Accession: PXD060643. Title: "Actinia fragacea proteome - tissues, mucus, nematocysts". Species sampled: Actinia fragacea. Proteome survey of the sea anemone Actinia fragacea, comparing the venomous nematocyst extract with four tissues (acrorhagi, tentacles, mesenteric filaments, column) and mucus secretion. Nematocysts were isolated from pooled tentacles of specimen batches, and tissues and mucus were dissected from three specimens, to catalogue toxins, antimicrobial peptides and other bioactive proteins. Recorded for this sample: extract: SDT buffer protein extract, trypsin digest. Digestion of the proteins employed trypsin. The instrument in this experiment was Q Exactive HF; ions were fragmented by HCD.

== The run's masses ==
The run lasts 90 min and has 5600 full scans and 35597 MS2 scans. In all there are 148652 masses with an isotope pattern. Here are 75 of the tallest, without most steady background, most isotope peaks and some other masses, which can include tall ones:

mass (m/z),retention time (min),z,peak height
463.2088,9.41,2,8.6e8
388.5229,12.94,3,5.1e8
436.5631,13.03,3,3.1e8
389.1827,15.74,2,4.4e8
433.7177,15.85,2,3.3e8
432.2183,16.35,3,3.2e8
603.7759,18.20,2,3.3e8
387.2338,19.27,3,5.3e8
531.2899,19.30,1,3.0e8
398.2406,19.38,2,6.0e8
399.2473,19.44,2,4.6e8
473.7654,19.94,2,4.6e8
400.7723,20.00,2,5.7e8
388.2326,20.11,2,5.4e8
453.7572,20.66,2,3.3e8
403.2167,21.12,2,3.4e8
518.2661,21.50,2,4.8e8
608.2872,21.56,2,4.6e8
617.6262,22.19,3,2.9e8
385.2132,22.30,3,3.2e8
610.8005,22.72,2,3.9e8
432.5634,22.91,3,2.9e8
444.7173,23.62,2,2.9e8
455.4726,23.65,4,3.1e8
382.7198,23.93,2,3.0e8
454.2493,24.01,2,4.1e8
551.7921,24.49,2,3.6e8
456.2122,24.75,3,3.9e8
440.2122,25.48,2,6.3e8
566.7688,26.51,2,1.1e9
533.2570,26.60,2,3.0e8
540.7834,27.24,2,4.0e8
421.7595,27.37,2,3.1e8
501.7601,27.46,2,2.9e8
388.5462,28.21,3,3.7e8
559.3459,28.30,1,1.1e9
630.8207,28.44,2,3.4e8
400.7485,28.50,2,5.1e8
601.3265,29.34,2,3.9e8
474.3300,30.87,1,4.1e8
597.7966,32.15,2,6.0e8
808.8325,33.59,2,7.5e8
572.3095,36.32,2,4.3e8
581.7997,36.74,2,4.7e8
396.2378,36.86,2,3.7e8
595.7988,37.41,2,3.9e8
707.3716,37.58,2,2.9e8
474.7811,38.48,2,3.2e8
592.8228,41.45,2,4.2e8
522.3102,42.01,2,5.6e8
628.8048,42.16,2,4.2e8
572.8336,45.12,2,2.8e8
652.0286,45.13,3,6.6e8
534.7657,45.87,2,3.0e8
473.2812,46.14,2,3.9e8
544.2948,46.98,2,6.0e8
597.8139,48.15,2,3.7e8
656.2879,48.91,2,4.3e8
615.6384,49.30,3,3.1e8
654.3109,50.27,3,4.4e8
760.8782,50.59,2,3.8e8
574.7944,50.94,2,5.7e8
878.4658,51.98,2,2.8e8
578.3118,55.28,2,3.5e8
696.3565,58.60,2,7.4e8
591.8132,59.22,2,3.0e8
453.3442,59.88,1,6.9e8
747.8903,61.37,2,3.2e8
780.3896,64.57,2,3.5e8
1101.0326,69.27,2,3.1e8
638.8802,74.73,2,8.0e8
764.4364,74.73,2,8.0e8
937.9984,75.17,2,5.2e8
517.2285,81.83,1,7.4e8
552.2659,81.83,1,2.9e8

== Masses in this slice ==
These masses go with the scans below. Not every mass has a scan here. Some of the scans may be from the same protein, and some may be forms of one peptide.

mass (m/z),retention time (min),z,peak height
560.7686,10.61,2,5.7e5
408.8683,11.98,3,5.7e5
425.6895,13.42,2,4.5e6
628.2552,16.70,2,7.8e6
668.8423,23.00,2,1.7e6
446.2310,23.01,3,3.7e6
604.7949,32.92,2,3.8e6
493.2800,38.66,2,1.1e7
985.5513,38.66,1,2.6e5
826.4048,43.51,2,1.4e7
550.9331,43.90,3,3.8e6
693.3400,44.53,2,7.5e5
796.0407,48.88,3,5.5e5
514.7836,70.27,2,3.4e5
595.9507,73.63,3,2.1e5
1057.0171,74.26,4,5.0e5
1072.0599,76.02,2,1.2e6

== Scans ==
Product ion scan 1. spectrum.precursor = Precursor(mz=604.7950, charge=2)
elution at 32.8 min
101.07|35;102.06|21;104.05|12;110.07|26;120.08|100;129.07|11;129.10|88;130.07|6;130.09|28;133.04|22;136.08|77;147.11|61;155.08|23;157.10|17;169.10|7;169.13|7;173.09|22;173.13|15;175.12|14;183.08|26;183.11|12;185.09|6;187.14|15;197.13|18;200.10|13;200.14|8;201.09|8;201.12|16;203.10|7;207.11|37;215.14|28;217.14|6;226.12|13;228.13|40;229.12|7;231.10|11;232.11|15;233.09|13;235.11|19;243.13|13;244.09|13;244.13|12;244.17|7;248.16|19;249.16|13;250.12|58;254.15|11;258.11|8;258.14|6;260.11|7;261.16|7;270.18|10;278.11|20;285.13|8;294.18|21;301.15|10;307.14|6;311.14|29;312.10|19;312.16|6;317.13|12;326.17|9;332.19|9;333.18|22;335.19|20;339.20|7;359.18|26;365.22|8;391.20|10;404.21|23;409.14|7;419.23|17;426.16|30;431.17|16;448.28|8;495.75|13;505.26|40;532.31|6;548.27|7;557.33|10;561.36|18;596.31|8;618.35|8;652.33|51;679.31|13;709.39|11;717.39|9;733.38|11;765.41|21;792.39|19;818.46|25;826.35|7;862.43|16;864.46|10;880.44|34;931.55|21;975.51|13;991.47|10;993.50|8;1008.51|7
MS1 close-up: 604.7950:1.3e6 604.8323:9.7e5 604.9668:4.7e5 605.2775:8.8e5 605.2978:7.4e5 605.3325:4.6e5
Annotation: 147.11 -> y1 | 333.18 -> y3 | 404.21 -> y4 | 505.26 -> y5 | 652.33 -> y6 | 765.41 -> y7 | 880.44 -> y8 | 201.09 -> b2 | 129.10 -> y1-H2O | 130.09 -> y1-NH3 | 258.14 -> y2-H2O | 244.13 -> y5-H2O²⁺ | 862.43 -> y8-H2O | 991.47 -> y9-NH3 | 495.75 -> y9-H2O²⁺ | 183.08 -> b2-H2O | 311.14 -> b3-H2O | 426.16 -> b4-H2O | 102.06 -> a1 | 173.09 -> a2 | 301.15 -> a3 | 258.11 -> internal-AGE | 101.07 -> Q immonium | 120.08 -> F immonium
First choice: EAQDLFTAGEK, 99%

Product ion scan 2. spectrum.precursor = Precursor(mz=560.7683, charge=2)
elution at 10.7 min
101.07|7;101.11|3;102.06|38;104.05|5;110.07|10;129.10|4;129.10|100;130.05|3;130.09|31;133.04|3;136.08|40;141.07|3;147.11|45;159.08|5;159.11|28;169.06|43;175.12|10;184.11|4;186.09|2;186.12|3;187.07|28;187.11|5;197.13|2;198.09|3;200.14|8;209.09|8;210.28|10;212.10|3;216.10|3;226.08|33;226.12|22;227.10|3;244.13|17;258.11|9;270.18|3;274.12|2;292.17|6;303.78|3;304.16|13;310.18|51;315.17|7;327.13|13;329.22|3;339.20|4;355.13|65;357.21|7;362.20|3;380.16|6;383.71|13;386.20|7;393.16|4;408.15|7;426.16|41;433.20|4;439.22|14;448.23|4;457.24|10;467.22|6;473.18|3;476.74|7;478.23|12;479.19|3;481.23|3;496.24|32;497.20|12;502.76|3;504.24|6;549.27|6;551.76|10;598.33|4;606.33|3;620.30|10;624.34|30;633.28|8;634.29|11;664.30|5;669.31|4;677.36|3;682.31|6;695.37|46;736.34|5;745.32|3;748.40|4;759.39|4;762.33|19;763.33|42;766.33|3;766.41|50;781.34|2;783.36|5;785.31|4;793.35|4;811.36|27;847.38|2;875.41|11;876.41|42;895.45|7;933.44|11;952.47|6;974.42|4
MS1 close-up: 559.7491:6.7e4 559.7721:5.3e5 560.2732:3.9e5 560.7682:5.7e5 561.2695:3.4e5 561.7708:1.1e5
Annotation: 147.11 -> y1 | 310.18 -> y2 | 496.24 -> y4 | 624.34 -> y5 | 695.37 -> y6 | 766.41 -> y7 | 383.71 -> y7²⁺ | 895.45 -> y8 | 448.23 -> y8²⁺ | 952.47 -> y9 | 476.74 -> y9²⁺ | 169.06 -> b2 | 226.08 -> b3 | 355.13 -> b4 | 426.16 -> b5 | 497.20 -> b6 | 682.31 -> b8 | 811.36 -> b9 | 974.42 -> b10 | 129.10 -> y1-H2O | 130.09 -> y1-NH3 | 292.17 -> y2-H2O | 478.23 -> y4-H2O | 606.33 -> y5-H2O | 304.16 -> y5-NH3²⁺ | 677.36 -> y6-H2O | 748.40 -> y7-H2O | 408.15 -> b5-H2O | 479.19 -> b6-H2O | 664.30 -> b8-H2O | 793.35 -> b9-H2O | 141.07 -> a2 | 198.09 -> a3 | 327.13 -> a4 | 783.36 -> a9 | 551.76 -> prec-H2O²⁺ | 159.08 -> internal-GE-CO | 186.12 -> internal-KG | 187.07 -> internal-GE | 200.14 -> internal-AK | 258.11 -> internal-GEA | 315.17 -> internal-KGE | 386.20 -> internal-AKGE | 101.11 -> K immonium | 102.06 -> E immonium | 136.08 -> Y immonium
First choice: AN(-17.03)GEAAKGEYK, 75%

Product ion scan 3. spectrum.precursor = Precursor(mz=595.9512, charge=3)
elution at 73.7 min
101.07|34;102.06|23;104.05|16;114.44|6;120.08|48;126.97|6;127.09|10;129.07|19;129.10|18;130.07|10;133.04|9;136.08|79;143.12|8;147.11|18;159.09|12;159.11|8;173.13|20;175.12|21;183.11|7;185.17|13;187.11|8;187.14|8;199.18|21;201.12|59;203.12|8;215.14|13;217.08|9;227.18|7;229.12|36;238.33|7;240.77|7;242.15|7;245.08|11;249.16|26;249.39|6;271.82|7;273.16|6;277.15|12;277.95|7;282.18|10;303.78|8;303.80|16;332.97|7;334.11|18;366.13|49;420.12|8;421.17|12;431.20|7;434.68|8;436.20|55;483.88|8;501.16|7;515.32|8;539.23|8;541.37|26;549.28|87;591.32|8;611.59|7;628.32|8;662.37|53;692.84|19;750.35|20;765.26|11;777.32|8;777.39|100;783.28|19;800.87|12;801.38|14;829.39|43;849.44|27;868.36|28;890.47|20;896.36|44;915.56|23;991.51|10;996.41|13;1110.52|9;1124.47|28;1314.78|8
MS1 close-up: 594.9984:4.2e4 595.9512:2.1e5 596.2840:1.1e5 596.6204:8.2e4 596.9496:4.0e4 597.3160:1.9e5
Annotation: 175.12 -> y1 | 436.20 -> y3 | 549.28 -> y4 | 662.37 -> y5 | 777.39 -> y6 | 890.47 -> y7 | 628.32 -> y10²⁺ | 692.84 -> y11²⁺ | 750.35 -> y12²⁺ | 800.87 -> y13²⁺ | 829.39 -> y14²⁺ | 129.07 -> b2 | 783.28 -> b8 | 896.36 -> b9 | 1124.47 -> b11 | 765.26 -> b8-H2O | 101.07 -> a2 | 868.36 -> a9 | 102.06 -> E immonium | 133.04 -> C(cam) immonium | 801.38 -> y13²⁺ iso1
First choice: GAGTDEETLIDILC(+57.02)TR and a sodium ion in place of a proton (+21.982 Da), position not fixed by the fragments, 90%

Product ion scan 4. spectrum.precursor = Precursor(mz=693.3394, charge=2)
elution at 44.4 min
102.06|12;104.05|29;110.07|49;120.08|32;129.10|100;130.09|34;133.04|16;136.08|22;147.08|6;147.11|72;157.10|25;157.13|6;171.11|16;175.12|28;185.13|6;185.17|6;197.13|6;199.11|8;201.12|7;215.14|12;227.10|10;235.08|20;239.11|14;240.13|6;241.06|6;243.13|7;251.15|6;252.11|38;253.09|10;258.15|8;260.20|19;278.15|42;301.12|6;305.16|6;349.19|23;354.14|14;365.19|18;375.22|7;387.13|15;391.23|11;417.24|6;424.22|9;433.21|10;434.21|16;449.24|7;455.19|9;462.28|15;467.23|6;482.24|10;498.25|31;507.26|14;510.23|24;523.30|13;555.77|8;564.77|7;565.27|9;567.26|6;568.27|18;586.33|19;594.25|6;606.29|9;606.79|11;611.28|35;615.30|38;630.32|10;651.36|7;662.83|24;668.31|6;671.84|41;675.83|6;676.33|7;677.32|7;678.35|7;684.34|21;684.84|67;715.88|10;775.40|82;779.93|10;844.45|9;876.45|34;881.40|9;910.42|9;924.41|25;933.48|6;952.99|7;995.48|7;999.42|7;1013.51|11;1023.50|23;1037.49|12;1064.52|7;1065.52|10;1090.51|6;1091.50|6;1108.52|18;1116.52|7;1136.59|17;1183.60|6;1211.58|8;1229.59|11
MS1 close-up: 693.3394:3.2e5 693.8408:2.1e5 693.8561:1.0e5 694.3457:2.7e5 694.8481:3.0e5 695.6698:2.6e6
Annotation: 147.11 -> y1 | 278.15 -> y2 | 349.19 -> y3 | 462.28 -> y4 | 678.35 -> y6 | 775.40 -> y7 | 876.45 -> y8 | 1013.51 -> y9 | 507.26 -> y9²⁺ | 564.77 -> y10²⁺ | 1229.59 -> y11 | 615.30 -> y11²⁺ | 157.10 -> b1 | 258.15 -> b2 | 510.23 -> b4 | 611.28 -> b5 | 924.41 -> b8 | 1037.49 -> b9 | 1108.52 -> b10 | 130.09 -> y1-NH3 | 498.25 -> y9-H2O²⁺ | 555.77 -> y10-H2O²⁺ | 1211.58 -> y11-H2O | 606.29 -> y11-H2O²⁺ | 240.13 -> b2-H2O | 1090.51 -> b10-H2O | 129.10 -> a1 | 482.24 -> a4 | 684.34 -> prec-H2O²⁺ | 157.13 -> internal-LA-CO | 171.11 -> internal-TP-CO | 185.13 -> internal-LA | 199.11 -> internal-TP | 215.14 -> internal-EL-CO | 239.11 -> internal-HT | 243.13 -> internal-EL | 253.09 -> internal-DH | 354.14 -> internal-TDH | 455.19 -> internal-TDHT | 102.06 -> E immonium | 104.05 -> M immonium | 110.07 -> H immonium | 565.27 -> y10²⁺ iso1 | 606.79 -> y11-H2O²⁺ iso1
First choice: (+43.01)-ITDHTPSELAMK, 90%

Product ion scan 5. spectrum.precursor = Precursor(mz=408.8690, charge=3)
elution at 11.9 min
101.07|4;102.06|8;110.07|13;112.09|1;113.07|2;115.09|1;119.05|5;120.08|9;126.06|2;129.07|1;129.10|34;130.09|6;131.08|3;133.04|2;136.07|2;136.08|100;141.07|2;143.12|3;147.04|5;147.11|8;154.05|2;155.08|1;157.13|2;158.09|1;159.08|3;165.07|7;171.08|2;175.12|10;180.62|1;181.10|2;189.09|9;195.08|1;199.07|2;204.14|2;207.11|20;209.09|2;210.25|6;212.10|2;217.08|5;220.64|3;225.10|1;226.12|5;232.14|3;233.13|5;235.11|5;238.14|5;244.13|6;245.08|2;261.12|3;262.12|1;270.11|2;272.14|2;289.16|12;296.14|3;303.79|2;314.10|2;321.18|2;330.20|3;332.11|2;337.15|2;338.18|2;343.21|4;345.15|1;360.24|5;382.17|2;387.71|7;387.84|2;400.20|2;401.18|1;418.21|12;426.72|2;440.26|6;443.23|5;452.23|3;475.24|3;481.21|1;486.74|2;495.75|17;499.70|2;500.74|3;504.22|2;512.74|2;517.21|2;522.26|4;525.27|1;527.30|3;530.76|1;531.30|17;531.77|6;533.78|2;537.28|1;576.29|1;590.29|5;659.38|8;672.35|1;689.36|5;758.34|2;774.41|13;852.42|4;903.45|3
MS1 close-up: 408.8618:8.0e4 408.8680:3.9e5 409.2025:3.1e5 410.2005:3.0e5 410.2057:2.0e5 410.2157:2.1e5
Annotation: no assignments
First choice: unknown

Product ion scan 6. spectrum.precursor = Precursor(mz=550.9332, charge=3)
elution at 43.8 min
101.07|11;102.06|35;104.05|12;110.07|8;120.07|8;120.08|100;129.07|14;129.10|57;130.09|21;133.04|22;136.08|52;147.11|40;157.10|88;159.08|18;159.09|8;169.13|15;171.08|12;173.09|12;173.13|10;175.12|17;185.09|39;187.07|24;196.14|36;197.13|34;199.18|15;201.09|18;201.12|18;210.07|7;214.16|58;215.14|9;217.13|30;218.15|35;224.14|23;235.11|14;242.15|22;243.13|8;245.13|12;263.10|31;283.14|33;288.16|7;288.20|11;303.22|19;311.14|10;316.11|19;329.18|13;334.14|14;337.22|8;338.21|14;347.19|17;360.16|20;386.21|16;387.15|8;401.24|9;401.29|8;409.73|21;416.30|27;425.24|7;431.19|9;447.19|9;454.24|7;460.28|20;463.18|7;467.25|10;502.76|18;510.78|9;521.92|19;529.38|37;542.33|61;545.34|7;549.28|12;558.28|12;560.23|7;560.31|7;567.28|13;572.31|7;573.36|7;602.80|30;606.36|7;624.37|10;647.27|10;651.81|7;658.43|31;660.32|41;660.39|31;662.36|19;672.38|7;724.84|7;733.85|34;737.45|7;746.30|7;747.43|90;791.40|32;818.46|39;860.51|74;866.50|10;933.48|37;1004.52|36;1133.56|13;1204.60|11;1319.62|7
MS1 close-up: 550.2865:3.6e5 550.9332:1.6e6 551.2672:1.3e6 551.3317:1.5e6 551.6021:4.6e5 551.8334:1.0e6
Annotation: 147.11 -> y1 | 303.22 -> y2 | 416.30 -> y3 | 529.38 -> y4 | 658.43 -> y5 | 818.46 -> y6 | 409.73 -> y6²⁺ | 933.48 -> y7 | 467.25 -> y7²⁺ | 1004.52 -> y8 | 502.76 -> y8²⁺ | 1133.56 -> y9 | 567.28 -> y9²⁺ | 1204.60 -> y10 | 602.80 -> y10²⁺ | 1319.62 -> y11 | 660.32 -> y11²⁺ | 733.85 -> y12²⁺ | 521.92 -> y13³⁺ | 185.09 -> b2 | 447.19 -> b4 | 647.27 -> b6 | 129.10 -> y1-H2O | 130.09 -> y1-NH3 | 558.28 -> y9-H2O²⁺ | 724.84 -> y12-H2O²⁺ | 157.10 -> a2 | 316.11 -> internal-DAE | 334.14 -> internal-FDA | 360.16 -> internal-PFD | 387.15 -> internal-DAEA | 431.19 -> internal-PFDA | 463.18 -> internal-FDAE | 560.23 -> internal-PFDAE | 102.06 -> E immonium | 120.08 -> F immonium | 133.04 -> C(cam) immonium
First choice: SPFDAEADC(+57.02)ELLRK, 99%

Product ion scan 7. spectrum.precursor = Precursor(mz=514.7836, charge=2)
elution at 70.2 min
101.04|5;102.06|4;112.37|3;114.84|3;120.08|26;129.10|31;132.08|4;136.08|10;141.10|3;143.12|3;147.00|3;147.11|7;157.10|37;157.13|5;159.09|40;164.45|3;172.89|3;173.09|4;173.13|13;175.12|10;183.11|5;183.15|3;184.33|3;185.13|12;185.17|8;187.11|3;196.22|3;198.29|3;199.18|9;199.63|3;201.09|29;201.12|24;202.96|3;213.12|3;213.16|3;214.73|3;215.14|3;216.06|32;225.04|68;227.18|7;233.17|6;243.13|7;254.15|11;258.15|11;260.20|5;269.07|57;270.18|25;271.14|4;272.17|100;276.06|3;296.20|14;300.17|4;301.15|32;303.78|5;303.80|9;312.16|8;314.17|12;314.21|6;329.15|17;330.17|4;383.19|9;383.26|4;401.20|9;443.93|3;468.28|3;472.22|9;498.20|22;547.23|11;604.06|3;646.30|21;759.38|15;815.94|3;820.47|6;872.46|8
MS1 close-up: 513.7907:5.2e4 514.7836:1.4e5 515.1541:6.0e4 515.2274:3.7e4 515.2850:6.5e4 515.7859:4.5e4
Annotation: 175.12 -> y1 | 272.17 -> y2 | 547.23 -> y4 | 646.30 -> y5 | 759.38 -> y6 | 872.46 -> y7 | 157.10 -> b1 | 270.18 -> b2 | 383.26 -> b3 | 129.10 -> a1
First choice: (+43.01)-LLIVC(+57.02)DPR, 90%

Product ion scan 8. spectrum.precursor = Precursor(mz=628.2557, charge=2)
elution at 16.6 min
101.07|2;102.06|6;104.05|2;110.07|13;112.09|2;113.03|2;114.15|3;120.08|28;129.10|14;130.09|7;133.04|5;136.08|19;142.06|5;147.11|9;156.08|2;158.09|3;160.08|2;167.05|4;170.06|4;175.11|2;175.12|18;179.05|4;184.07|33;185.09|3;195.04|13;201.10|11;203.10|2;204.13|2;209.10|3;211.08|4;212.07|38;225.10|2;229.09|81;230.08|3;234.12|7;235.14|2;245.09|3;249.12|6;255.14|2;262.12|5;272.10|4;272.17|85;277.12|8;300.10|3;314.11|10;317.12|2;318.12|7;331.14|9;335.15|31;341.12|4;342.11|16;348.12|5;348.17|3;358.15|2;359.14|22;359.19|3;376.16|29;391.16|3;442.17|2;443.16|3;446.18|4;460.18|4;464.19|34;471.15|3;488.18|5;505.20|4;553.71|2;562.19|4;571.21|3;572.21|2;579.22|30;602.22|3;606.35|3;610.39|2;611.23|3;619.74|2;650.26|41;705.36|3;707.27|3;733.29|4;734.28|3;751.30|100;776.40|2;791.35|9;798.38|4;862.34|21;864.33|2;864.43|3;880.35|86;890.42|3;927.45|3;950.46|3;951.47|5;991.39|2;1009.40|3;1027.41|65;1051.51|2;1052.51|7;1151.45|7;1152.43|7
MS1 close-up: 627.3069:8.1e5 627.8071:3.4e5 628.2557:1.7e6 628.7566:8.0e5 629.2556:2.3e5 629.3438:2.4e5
Annotation: 175.12 -> y1 | 335.15 -> y2 | 579.22 -> y4 | 650.26 -> y5 | 751.30 -> y6 | 880.35 -> y7 | 1027.41 -> y8 | 229.09 -> b2 | 376.16 -> b3 | 505.20 -> b4 | 158.09 -> y1-NH3 | 318.12 -> y2-NH3 | 562.19 -> y4-NH3 | 733.29 -> y6-H2O | 734.28 -> y6-NH3 | 862.34 -> y7-H2O | 1009.40 -> y8-H2O | 211.08 -> b2-H2O | 212.07 -> b2-NH3 | 358.15 -> b3-H2O | 359.14 -> b3-NH3 | 488.18 -> b4-NH3 | 201.10 -> a2 | 348.17 -> a3 | 619.74 -> prec-NH3²⁺ | 234.12 -> internal-NF-CO | 249.12 -> internal-FE-CO | 262.12 -> internal-NF | 277.12 -> internal-FE | 391.16 -> internal-NFE | 102.06 -> E immonium | 112.09 -> R-NH3 immonium | 120.08 -> F immonium | 133.04 -> C(cam) immonium
First choice: NNFETAEDC(+57.02)R, 55%; NNFETADEC(+57.02)R, 15%
The order of two neighbouring residues is in doubt.

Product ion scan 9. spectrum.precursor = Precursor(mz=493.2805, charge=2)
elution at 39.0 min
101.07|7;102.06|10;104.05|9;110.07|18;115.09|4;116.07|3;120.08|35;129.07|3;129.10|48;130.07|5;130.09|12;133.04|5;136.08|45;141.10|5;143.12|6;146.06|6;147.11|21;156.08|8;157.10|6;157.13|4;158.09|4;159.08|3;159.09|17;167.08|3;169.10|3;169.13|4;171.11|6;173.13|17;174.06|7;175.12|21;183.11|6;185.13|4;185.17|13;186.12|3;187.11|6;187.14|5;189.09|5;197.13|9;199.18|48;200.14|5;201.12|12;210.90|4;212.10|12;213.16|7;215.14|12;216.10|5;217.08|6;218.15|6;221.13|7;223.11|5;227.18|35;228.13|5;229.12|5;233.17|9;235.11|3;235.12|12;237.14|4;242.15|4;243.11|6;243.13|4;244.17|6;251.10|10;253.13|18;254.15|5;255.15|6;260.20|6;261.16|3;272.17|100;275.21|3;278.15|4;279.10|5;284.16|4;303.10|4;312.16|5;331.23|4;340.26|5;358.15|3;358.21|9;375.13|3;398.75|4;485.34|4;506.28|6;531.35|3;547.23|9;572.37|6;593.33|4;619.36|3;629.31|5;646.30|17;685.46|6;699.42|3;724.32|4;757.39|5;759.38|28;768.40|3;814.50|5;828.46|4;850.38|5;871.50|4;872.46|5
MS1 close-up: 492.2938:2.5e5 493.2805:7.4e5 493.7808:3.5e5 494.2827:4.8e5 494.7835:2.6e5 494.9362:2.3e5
Against scan 7, this peptide measures about 43.01 Da lighter. Shared peaks include scan 7's y1, y2, y4, y5, y6 and y7. Shifted by that mass: scan 7's b2 to 227.18, b3 to 340.26.
Annotation: 175.12 -> y1 | 272.17 -> y2 | 547.23 -> y4 | 646.30 -> y5 | 759.38 -> y6 | 872.46 -> y7 | 227.18 -> b2 | 340.26 -> b3 | 158.09 -> y1-NH3 | 255.15 -> y2-NH3 | 199.18 -> a2 | 375.13 -> internal-VC(+57.02)D | 133.04 -> C(cam) immonium
First choice: LLIVC(+57.02)DPR, 99%

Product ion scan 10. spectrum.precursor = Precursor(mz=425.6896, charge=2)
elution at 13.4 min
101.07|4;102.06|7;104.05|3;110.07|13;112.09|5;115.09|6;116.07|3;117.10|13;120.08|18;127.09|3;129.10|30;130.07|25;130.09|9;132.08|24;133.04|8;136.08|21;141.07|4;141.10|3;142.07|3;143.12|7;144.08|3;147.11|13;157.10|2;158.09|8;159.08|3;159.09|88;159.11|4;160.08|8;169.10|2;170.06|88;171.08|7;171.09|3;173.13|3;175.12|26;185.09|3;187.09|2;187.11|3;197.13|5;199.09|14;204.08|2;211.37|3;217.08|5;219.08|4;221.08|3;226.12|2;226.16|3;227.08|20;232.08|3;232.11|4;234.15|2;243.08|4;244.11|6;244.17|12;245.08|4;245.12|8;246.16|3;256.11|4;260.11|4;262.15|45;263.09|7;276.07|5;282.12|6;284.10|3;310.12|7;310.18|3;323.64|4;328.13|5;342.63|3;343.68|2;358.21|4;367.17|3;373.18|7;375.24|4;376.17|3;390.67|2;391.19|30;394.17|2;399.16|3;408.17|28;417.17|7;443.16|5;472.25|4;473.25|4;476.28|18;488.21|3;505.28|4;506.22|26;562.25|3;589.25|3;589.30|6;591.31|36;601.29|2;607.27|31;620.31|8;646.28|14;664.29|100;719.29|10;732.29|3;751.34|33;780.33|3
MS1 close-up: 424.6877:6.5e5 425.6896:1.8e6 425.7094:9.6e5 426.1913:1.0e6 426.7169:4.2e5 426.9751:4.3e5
Annotation: 175.12 -> y1 | 262.15 -> y2 | 391.19 -> y3 | 506.22 -> y4 | 607.27 -> y5 | 664.29 -> y6 | 244.11 -> b2 | 158.09 -> y1-NH3 | 245.12 -> y2-NH3 | 373.18 -> y3-H2O | 488.21 -> y4-H2O | 589.25 -> y5-H2O | 646.28 -> y6-H2O | 323.64 -> y6-H2O²⁺ | 417.17 -> prec-NH3²⁺ | 102.06 -> E immonium | 112.09 -> R-NH3 immonium | 159.09 -> W immonium
First choice: WGTDESR, 99%

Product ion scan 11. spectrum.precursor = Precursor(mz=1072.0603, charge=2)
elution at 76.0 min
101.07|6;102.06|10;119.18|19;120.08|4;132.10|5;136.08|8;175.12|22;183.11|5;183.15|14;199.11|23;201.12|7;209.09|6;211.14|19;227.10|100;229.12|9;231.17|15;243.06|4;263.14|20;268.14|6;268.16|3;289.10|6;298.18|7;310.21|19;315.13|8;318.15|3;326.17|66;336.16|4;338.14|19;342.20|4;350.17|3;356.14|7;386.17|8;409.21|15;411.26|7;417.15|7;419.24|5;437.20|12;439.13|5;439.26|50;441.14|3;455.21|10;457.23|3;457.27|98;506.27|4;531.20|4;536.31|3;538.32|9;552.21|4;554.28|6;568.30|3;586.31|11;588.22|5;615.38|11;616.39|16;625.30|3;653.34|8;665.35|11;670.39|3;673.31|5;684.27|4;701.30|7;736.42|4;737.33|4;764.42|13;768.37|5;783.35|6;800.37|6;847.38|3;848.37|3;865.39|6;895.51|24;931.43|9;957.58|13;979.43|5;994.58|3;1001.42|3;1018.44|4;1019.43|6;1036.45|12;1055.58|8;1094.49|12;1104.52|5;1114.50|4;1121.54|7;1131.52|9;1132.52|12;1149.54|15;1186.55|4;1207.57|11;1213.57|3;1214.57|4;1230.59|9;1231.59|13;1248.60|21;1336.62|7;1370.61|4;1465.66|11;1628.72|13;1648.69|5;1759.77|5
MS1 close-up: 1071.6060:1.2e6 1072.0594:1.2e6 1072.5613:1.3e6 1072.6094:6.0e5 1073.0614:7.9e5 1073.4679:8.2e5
Annotation: 132.10 -> y1 | 231.17 -> y2 | 457.27 -> y4 | 586.31 -> y5 | 895.51 -> y8 | 994.58 -> y9 | 336.16 -> b3 | 737.33 -> b6 | 865.39 -> b7 | 979.43 -> b8 | 1036.45 -> b9 | 1149.54 -> b10 | 1248.60 -> b11 | 342.20 -> y3-H2O | 439.26 -> y4-H2O | 568.30 -> y5-H2O | 318.15 -> b3-H2O | 847.38 -> b7-H2O | 848.37 -> b7-NH3 | 1018.44 -> b9-H2O | 1019.43 -> b9-NH3 | 1131.52 -> b10-H2O | 1132.52 -> b10-NH3 | 1230.59 -> b11-H2O | 1231.59 -> b11-NH3 | 1121.54 -> a10 | 310.21 -> internal-IVP | 326.17 -> internal-VEP | 338.14 -> internal-EPE-H2O | 356.14 -> internal-EPE | 417.15 -> internal-C(+57.02)QQ | 455.21 -> internal-VEPE | 531.20 -> internal-C(+57.02)QQN | 536.31 -> internal-PIVEP | 665.35 -> internal-PIVEPE | 101.07 -> Q immonium | 102.06 -> E immonium | 136.08 -> Y immonium
First choice: YATIC(+57.02)QQNGIVPIVEPEVL, 99%

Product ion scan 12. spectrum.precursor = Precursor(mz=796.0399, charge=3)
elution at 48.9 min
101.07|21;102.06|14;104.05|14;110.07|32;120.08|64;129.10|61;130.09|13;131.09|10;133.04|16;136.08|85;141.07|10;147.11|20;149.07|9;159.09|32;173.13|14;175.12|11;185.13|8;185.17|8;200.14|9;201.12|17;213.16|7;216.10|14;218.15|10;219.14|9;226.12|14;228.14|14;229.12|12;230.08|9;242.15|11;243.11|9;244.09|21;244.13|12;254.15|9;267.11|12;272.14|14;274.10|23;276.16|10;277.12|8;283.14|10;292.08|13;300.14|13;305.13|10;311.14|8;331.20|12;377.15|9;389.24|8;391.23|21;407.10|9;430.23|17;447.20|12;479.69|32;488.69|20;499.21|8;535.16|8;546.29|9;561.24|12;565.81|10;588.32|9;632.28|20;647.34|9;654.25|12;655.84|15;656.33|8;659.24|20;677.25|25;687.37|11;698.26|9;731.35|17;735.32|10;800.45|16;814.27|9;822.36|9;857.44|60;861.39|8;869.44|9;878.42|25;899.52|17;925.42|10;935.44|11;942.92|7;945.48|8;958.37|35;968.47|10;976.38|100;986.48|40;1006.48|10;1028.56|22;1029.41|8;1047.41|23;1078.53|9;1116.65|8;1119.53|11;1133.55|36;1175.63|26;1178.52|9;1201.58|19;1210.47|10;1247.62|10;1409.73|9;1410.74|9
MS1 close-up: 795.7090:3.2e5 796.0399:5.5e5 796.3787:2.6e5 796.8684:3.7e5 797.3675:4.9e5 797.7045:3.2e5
Annotation: 447.20 -> y3 | 561.24 -> y4 | 632.28 -> y5 | 731.35 -> y6 | 878.42 -> y7 | 1078.53 -> y9 | 735.32 -> b7 | 822.36 -> b8 | 935.44 -> b9 | 1006.48 -> b10 | 1178.52 -> b12 | 861.39 -> y7-NH3 | 101.07 -> Q immonium | 102.06 -> E immonium | 110.07 -> H immonium | 120.08 -> F immonium | 136.08 -> Y immonium
First choice: GEYKGEASLAGDQ(+0.98)SLFVANHQY selected as M+1, 80%; GEYKGEASLAGDQSLFVANHQY selected as M+2, 5%
A deamidated peptide is hard to tell from a heavier isotope of the unmodified one.

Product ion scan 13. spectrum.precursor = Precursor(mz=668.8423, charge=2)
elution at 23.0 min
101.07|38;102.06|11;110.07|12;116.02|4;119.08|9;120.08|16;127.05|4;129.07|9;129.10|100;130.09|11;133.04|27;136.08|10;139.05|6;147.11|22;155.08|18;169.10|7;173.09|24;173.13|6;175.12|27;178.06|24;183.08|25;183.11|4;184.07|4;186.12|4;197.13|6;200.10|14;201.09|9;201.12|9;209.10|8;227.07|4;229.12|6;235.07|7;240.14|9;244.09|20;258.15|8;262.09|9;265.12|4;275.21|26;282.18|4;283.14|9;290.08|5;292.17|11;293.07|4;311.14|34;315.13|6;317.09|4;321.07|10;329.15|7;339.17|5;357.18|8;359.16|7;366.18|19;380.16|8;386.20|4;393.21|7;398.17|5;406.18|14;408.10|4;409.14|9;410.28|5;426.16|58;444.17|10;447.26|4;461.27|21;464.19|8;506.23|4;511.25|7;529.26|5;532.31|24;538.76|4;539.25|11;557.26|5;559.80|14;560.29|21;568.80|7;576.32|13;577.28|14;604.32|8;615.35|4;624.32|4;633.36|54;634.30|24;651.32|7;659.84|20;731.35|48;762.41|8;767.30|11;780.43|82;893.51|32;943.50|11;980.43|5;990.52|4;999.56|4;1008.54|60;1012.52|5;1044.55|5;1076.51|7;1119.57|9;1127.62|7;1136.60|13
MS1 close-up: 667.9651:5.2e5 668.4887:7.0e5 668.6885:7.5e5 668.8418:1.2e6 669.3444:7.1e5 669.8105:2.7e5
Relative to scan 1, this peptide measures about 128.09 Da heavier. Shared peaks include scan 1's b2 and y1. Moved by the same mass: scan 1's y3 to 461.27 (y4 here), y4 to 532.31 (y5 here), y5 to 633.36 (y6 here), y6 to 780.43 (y7 here), y7 to 893.51 (y8 here).
Annotation: 147.11 -> y1 | 275.21 -> y2 | 461.27 -> y4 | 532.31 -> y5 | 633.36 -> y6 | 780.43 -> y7 | 893.51 -> y8 | 447.26 -> y8²⁺ | 1008.54 -> y9 | 1136.60 -> y10 | 568.80 -> y10²⁺ | 604.32 -> y11²⁺ | 201.09 -> b2 | 329.15 -> b3 | 444.17 -> b4 | 557.26 -> b5 | 129.10 -> y1-H2O | 130.09 -> y1-NH3 | 615.35 -> y6-H2O | 762.41 -> y7-H2O | 990.52 -> y9-H2O | 1119.57 -> y10-NH3 | 559.80 -> y10-H2O²⁺ | 560.29 -> y10-NH3²⁺ | 183.08 -> b2-H2O | 311.14 -> b3-H2O | 426.16 -> b4-H2O | 539.25 -> b5-H2O | 102.06 -> a1 | 173.09 -> a2 | 529.26 -> a5 | 659.84 -> prec-H2O²⁺ | 129.07 -> internal-AG | 200.10 -> internal-AQ | 201.12 -> internal-DL-CO | 229.12 -> internal-DL | 240.14 -> internal-EK-H2O | 244.09 -> internal-QD | 258.15 -> internal-EK | 315.13 -> internal-AQD | 357.18 -> internal-QDL | 359.16 -> internal-TAGE | 386.20 -> internal-AGEK | 101.07 -> Q immonium | 120.08 -> F immonium
First choice: EAQDLFTAGEKK, 99%

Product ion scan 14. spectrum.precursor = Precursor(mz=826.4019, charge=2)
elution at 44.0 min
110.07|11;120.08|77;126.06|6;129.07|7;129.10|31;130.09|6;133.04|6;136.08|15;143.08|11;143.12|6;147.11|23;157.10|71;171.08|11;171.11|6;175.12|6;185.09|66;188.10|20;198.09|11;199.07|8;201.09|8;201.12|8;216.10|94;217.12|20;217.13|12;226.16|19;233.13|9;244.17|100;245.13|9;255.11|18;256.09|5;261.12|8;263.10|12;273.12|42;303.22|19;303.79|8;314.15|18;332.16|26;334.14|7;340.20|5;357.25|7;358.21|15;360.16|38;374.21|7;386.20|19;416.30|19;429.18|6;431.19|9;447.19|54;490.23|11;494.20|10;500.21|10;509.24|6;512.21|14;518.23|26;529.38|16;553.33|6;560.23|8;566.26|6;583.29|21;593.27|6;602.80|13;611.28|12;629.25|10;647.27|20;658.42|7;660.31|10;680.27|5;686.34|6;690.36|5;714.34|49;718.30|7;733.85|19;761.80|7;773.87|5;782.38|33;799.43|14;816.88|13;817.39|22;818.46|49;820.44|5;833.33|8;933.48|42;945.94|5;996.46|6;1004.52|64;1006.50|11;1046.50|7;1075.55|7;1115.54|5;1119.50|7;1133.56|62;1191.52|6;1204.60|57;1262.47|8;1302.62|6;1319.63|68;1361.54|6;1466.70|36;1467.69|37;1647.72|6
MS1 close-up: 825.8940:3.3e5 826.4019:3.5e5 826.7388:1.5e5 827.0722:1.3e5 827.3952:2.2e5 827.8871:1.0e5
Annotation: 147.11 -> y1 | 303.22 -> y2 | 416.30 -> y3 | 529.38 -> y4 | 658.42 -> y5 | 818.46 -> y6 | 933.48 -> y7 | 1004.52 -> y8 | 1133.56 -> y9 | 1204.60 -> y10 | 602.80 -> y10²⁺ | 1319.63 -> y11 | 660.31 -> y11²⁺ | 1466.70 -> y12 | 733.85 -> y12²⁺ | 782.38 -> y13²⁺ | 185.09 -> b2 | 332.16 -> b3 | 447.19 -> b4 | 518.23 -> b5 | 647.27 -> b6 | 718.30 -> b7 | 833.33 -> b8 | 129.10 -> y1-H2O | 130.09 -> y1-NH3 | 1115.54 -> y9-H2O | 1302.62 -> y11-NH3 | 773.87 -> y13-NH3²⁺ | 314.15 -> b3-H2O | 429.18 -> b4-H2O | 500.21 -> b5-H2O | 629.25 -> b6-H2O | 157.10 -> a2 | 490.23 -> a5 | 816.88 -> prec-H2O²⁺ | 817.39 -> prec-NH3²⁺ | 201.09 -> internal-AE | 217.13 -> internal-PF-CO | 245.13 -> internal-PF | 263.10 -> internal-FD | 334.14 -> internal-FDA | 360.16 -> internal-PFD | 431.19 -> internal-PFDA | 560.23 -> internal-PFDAE | 120.08 -> F immonium | 133.04 -> C(cam) immonium | 1467.69 -> y12 iso1
First choice: SPFDAEADC(+57.02)ELLRK selected as M+1, 90%

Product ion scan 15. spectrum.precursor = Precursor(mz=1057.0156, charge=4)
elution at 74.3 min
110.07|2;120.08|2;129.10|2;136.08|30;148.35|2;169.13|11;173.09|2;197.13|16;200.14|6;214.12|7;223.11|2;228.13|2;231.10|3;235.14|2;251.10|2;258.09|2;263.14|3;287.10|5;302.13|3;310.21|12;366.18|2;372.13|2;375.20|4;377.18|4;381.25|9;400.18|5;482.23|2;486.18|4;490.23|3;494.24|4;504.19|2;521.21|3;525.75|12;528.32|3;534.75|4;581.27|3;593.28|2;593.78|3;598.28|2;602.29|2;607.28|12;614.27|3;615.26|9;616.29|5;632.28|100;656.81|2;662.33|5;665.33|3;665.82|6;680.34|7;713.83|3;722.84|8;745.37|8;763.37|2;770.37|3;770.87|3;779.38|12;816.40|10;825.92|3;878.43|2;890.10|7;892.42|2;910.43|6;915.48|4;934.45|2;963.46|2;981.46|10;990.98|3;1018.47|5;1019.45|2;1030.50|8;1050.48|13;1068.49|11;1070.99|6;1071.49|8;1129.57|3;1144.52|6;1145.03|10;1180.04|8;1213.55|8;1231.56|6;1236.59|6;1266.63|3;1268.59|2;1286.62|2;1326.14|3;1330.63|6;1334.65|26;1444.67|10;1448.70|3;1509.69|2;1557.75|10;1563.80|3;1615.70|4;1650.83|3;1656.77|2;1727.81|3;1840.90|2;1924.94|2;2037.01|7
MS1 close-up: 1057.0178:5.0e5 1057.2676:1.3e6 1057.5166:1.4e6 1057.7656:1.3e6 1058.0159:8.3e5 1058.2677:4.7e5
Annotation: 375.20 -> y3 | 632.28 -> y5 | 745.37 -> y6 | 816.40 -> y7 | 915.48 -> y8 | 1030.50 -> y9 | 1129.57 -> y10 | 1266.63 -> y11 | 1563.80 -> y14 | 1650.83 -> y15 | 825.92 -> y15²⁺ | 990.98 -> y18²⁺ | 1070.99 -> y19²⁺ | 1144.52 -> y20²⁺ | 1180.04 -> y21²⁺ | 1236.59 -> y22²⁺ | 1334.65 -> y24²⁺ | 890.10 -> y24³⁺ | 366.18 -> b3 | 494.24 -> b4 | 581.27 -> b5 | 680.34 -> b6 | 910.43 -> b8 | 981.46 -> b9 | 1068.49 -> b10 | 534.75 -> b10²⁺ | 1231.56 -> b11 | 616.29 -> b11²⁺ | 1330.63 -> b12 | 665.82 -> b12²⁺ | 1444.67 -> b13 | 722.84 -> b13²⁺ | 1557.75 -> b14 | 779.38 -> b14²⁺ | 129.10 -> y1-H2O | 615.26 -> y5-NH3 | 1326.14 -> y24-NH3²⁺ | 662.33 -> b6-H2O | 763.37 -> b7-H2O | 892.42 -> b8-H2O | 963.46 -> b9-H2O | 482.23 -> b9-H2O²⁺ | 1050.48 -> b10-H2O | 525.75 -> b10-H2O²⁺ | 1213.55 -> b11-H2O | 607.28 -> b11-H2O²⁺ | 656.81 -> b12-H2O²⁺ | 713.83 -> b13-H2O²⁺ | 770.37 -> b14-H2O²⁺ | 770.87 -> b14-NH3²⁺ | 169.13 -> internal-PV-CO | 197.13 -> internal-PV | 200.14 -> internal-NI-CO | 214.12 -> internal-VN | 223.11 -> internal-SY-CO | 228.13 -> internal-NI | 231.10 -> internal-TE | 235.14 -> internal-YV-CO | 251.10 -> internal-SY | 258.09 -> internal-PC(+57.02) | 263.14 -> internal-YV | 302.13 -> internal-TEA | 310.21 -> internal-IPV | 372.13 -> internal-PC(+57.02)N | 377.18 -> internal-YVN | 381.25 -> internal-PVIA | 486.18 -> internal-PC(+57.02)NN | 528.32 -> internal-PVIAF | 110.07 -> H immonium | 120.08 -> F immonium | 136.08 -> Y immonium | 1071.49 -> y19²⁺ iso1 | 1145.03 -> y20²⁺ iso1
First choice: IDHQSVTEASYVNIPVIAFC(+57.02)NTDSPLSHVDVAIPC(+57.02)NNK, 99%

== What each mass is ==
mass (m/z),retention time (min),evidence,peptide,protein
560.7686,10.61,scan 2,AN(-17.03)GEAAKGEYK (uncertain),"Fructose-bisphosphate aldolase (A0A6P8H7K2), if the peptide is right"
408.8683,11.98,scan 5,no label,-
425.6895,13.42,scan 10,WGTDESR,Annexin (A0A6P8JAL5)
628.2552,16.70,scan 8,NNFETAEDC(+57.02)R (uncertain),-
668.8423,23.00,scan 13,EAQDLFTAGEKK,Annexin (A0A6P8JAL5)
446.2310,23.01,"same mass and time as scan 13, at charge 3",EAQDLFTAGEKK,Annexin (A0A6P8JAL5)
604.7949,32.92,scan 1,EAQDLFTAGEK,Annexin (A0A6P8JAL5)
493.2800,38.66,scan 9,LLIVC(+57.02)DPR,Small ribosomal subunit protein uS2 (A0A6P8HMW0)
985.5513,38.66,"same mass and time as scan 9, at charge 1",LLIVC(+57.02)DPR,Small ribosomal subunit protein uS2 (A0A6P8HMW0)
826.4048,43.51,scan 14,SPFDAEADC(+57.02)ELLRK selected as M+1,Annexin (A0A6P8JAL5)
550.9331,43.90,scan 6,SPFDAEADC(+57.02)ELLRK,Annexin (A0A6P8JAL5)
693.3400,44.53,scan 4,(+43.01)-ITDHTPSELAMK,Fructose-bisphosphate aldolase (A0A6P8H7K2)
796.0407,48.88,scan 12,GEYKGEASLAGDQ(+0.98)SLFVANHQY selected as M+1 (uncertain),Fructose-bisphosphate aldolase (A0A6P8H7K2)
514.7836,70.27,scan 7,(+43.01)-LLIVC(+57.02)DPR,Small ribosomal subunit protein uS2 (A0A6P8HMW0)
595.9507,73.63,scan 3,GAGTDEETLIDILC(+57.02)TR + a sodium ion in place of a proton (+21.982 Da) (site open),Annexin (A0A6P8JAL5)
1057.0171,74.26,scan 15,IDHQSVTEASYVNIPVIAFC(+57.02)NTDSPLSHVDVAIPC(+57.02)NNK,Small ribosomal subunit protein uS2 (A0A6P8HMW0)
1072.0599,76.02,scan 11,YATIC(+57.02)QQNGIVPIVEPEVL,Fructose-bisphosphate aldolase (A0A6P8H7K2)

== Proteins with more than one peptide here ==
- Scans 1, 3, 6, 10, 13 and 14: 5 peptides of Annexin (LOC116308481, A0A6P8JAL5, Actinia tenebrosa). These scans cover residues 225-238, 314-329 and 387-405 of its 531 residues.
- Scans 4, 11 and 12: 3 peptides of Fructose-bisphosphate aldolase (LOC116288771, A0A6P8H7K2, Actinia tenebrosa). These scans cover residues 151-162, 171-189 and 338-359 of its 359 residues. Scan 2 may belong here too.
- Scans 7, 9 and 15: 2 peptides of Small ribosomal subunit protein uS2 (LOC116294281, A0A6P8HMW0, Actinia tenebrosa). These scans cover residues 121-166 of its 323 residues.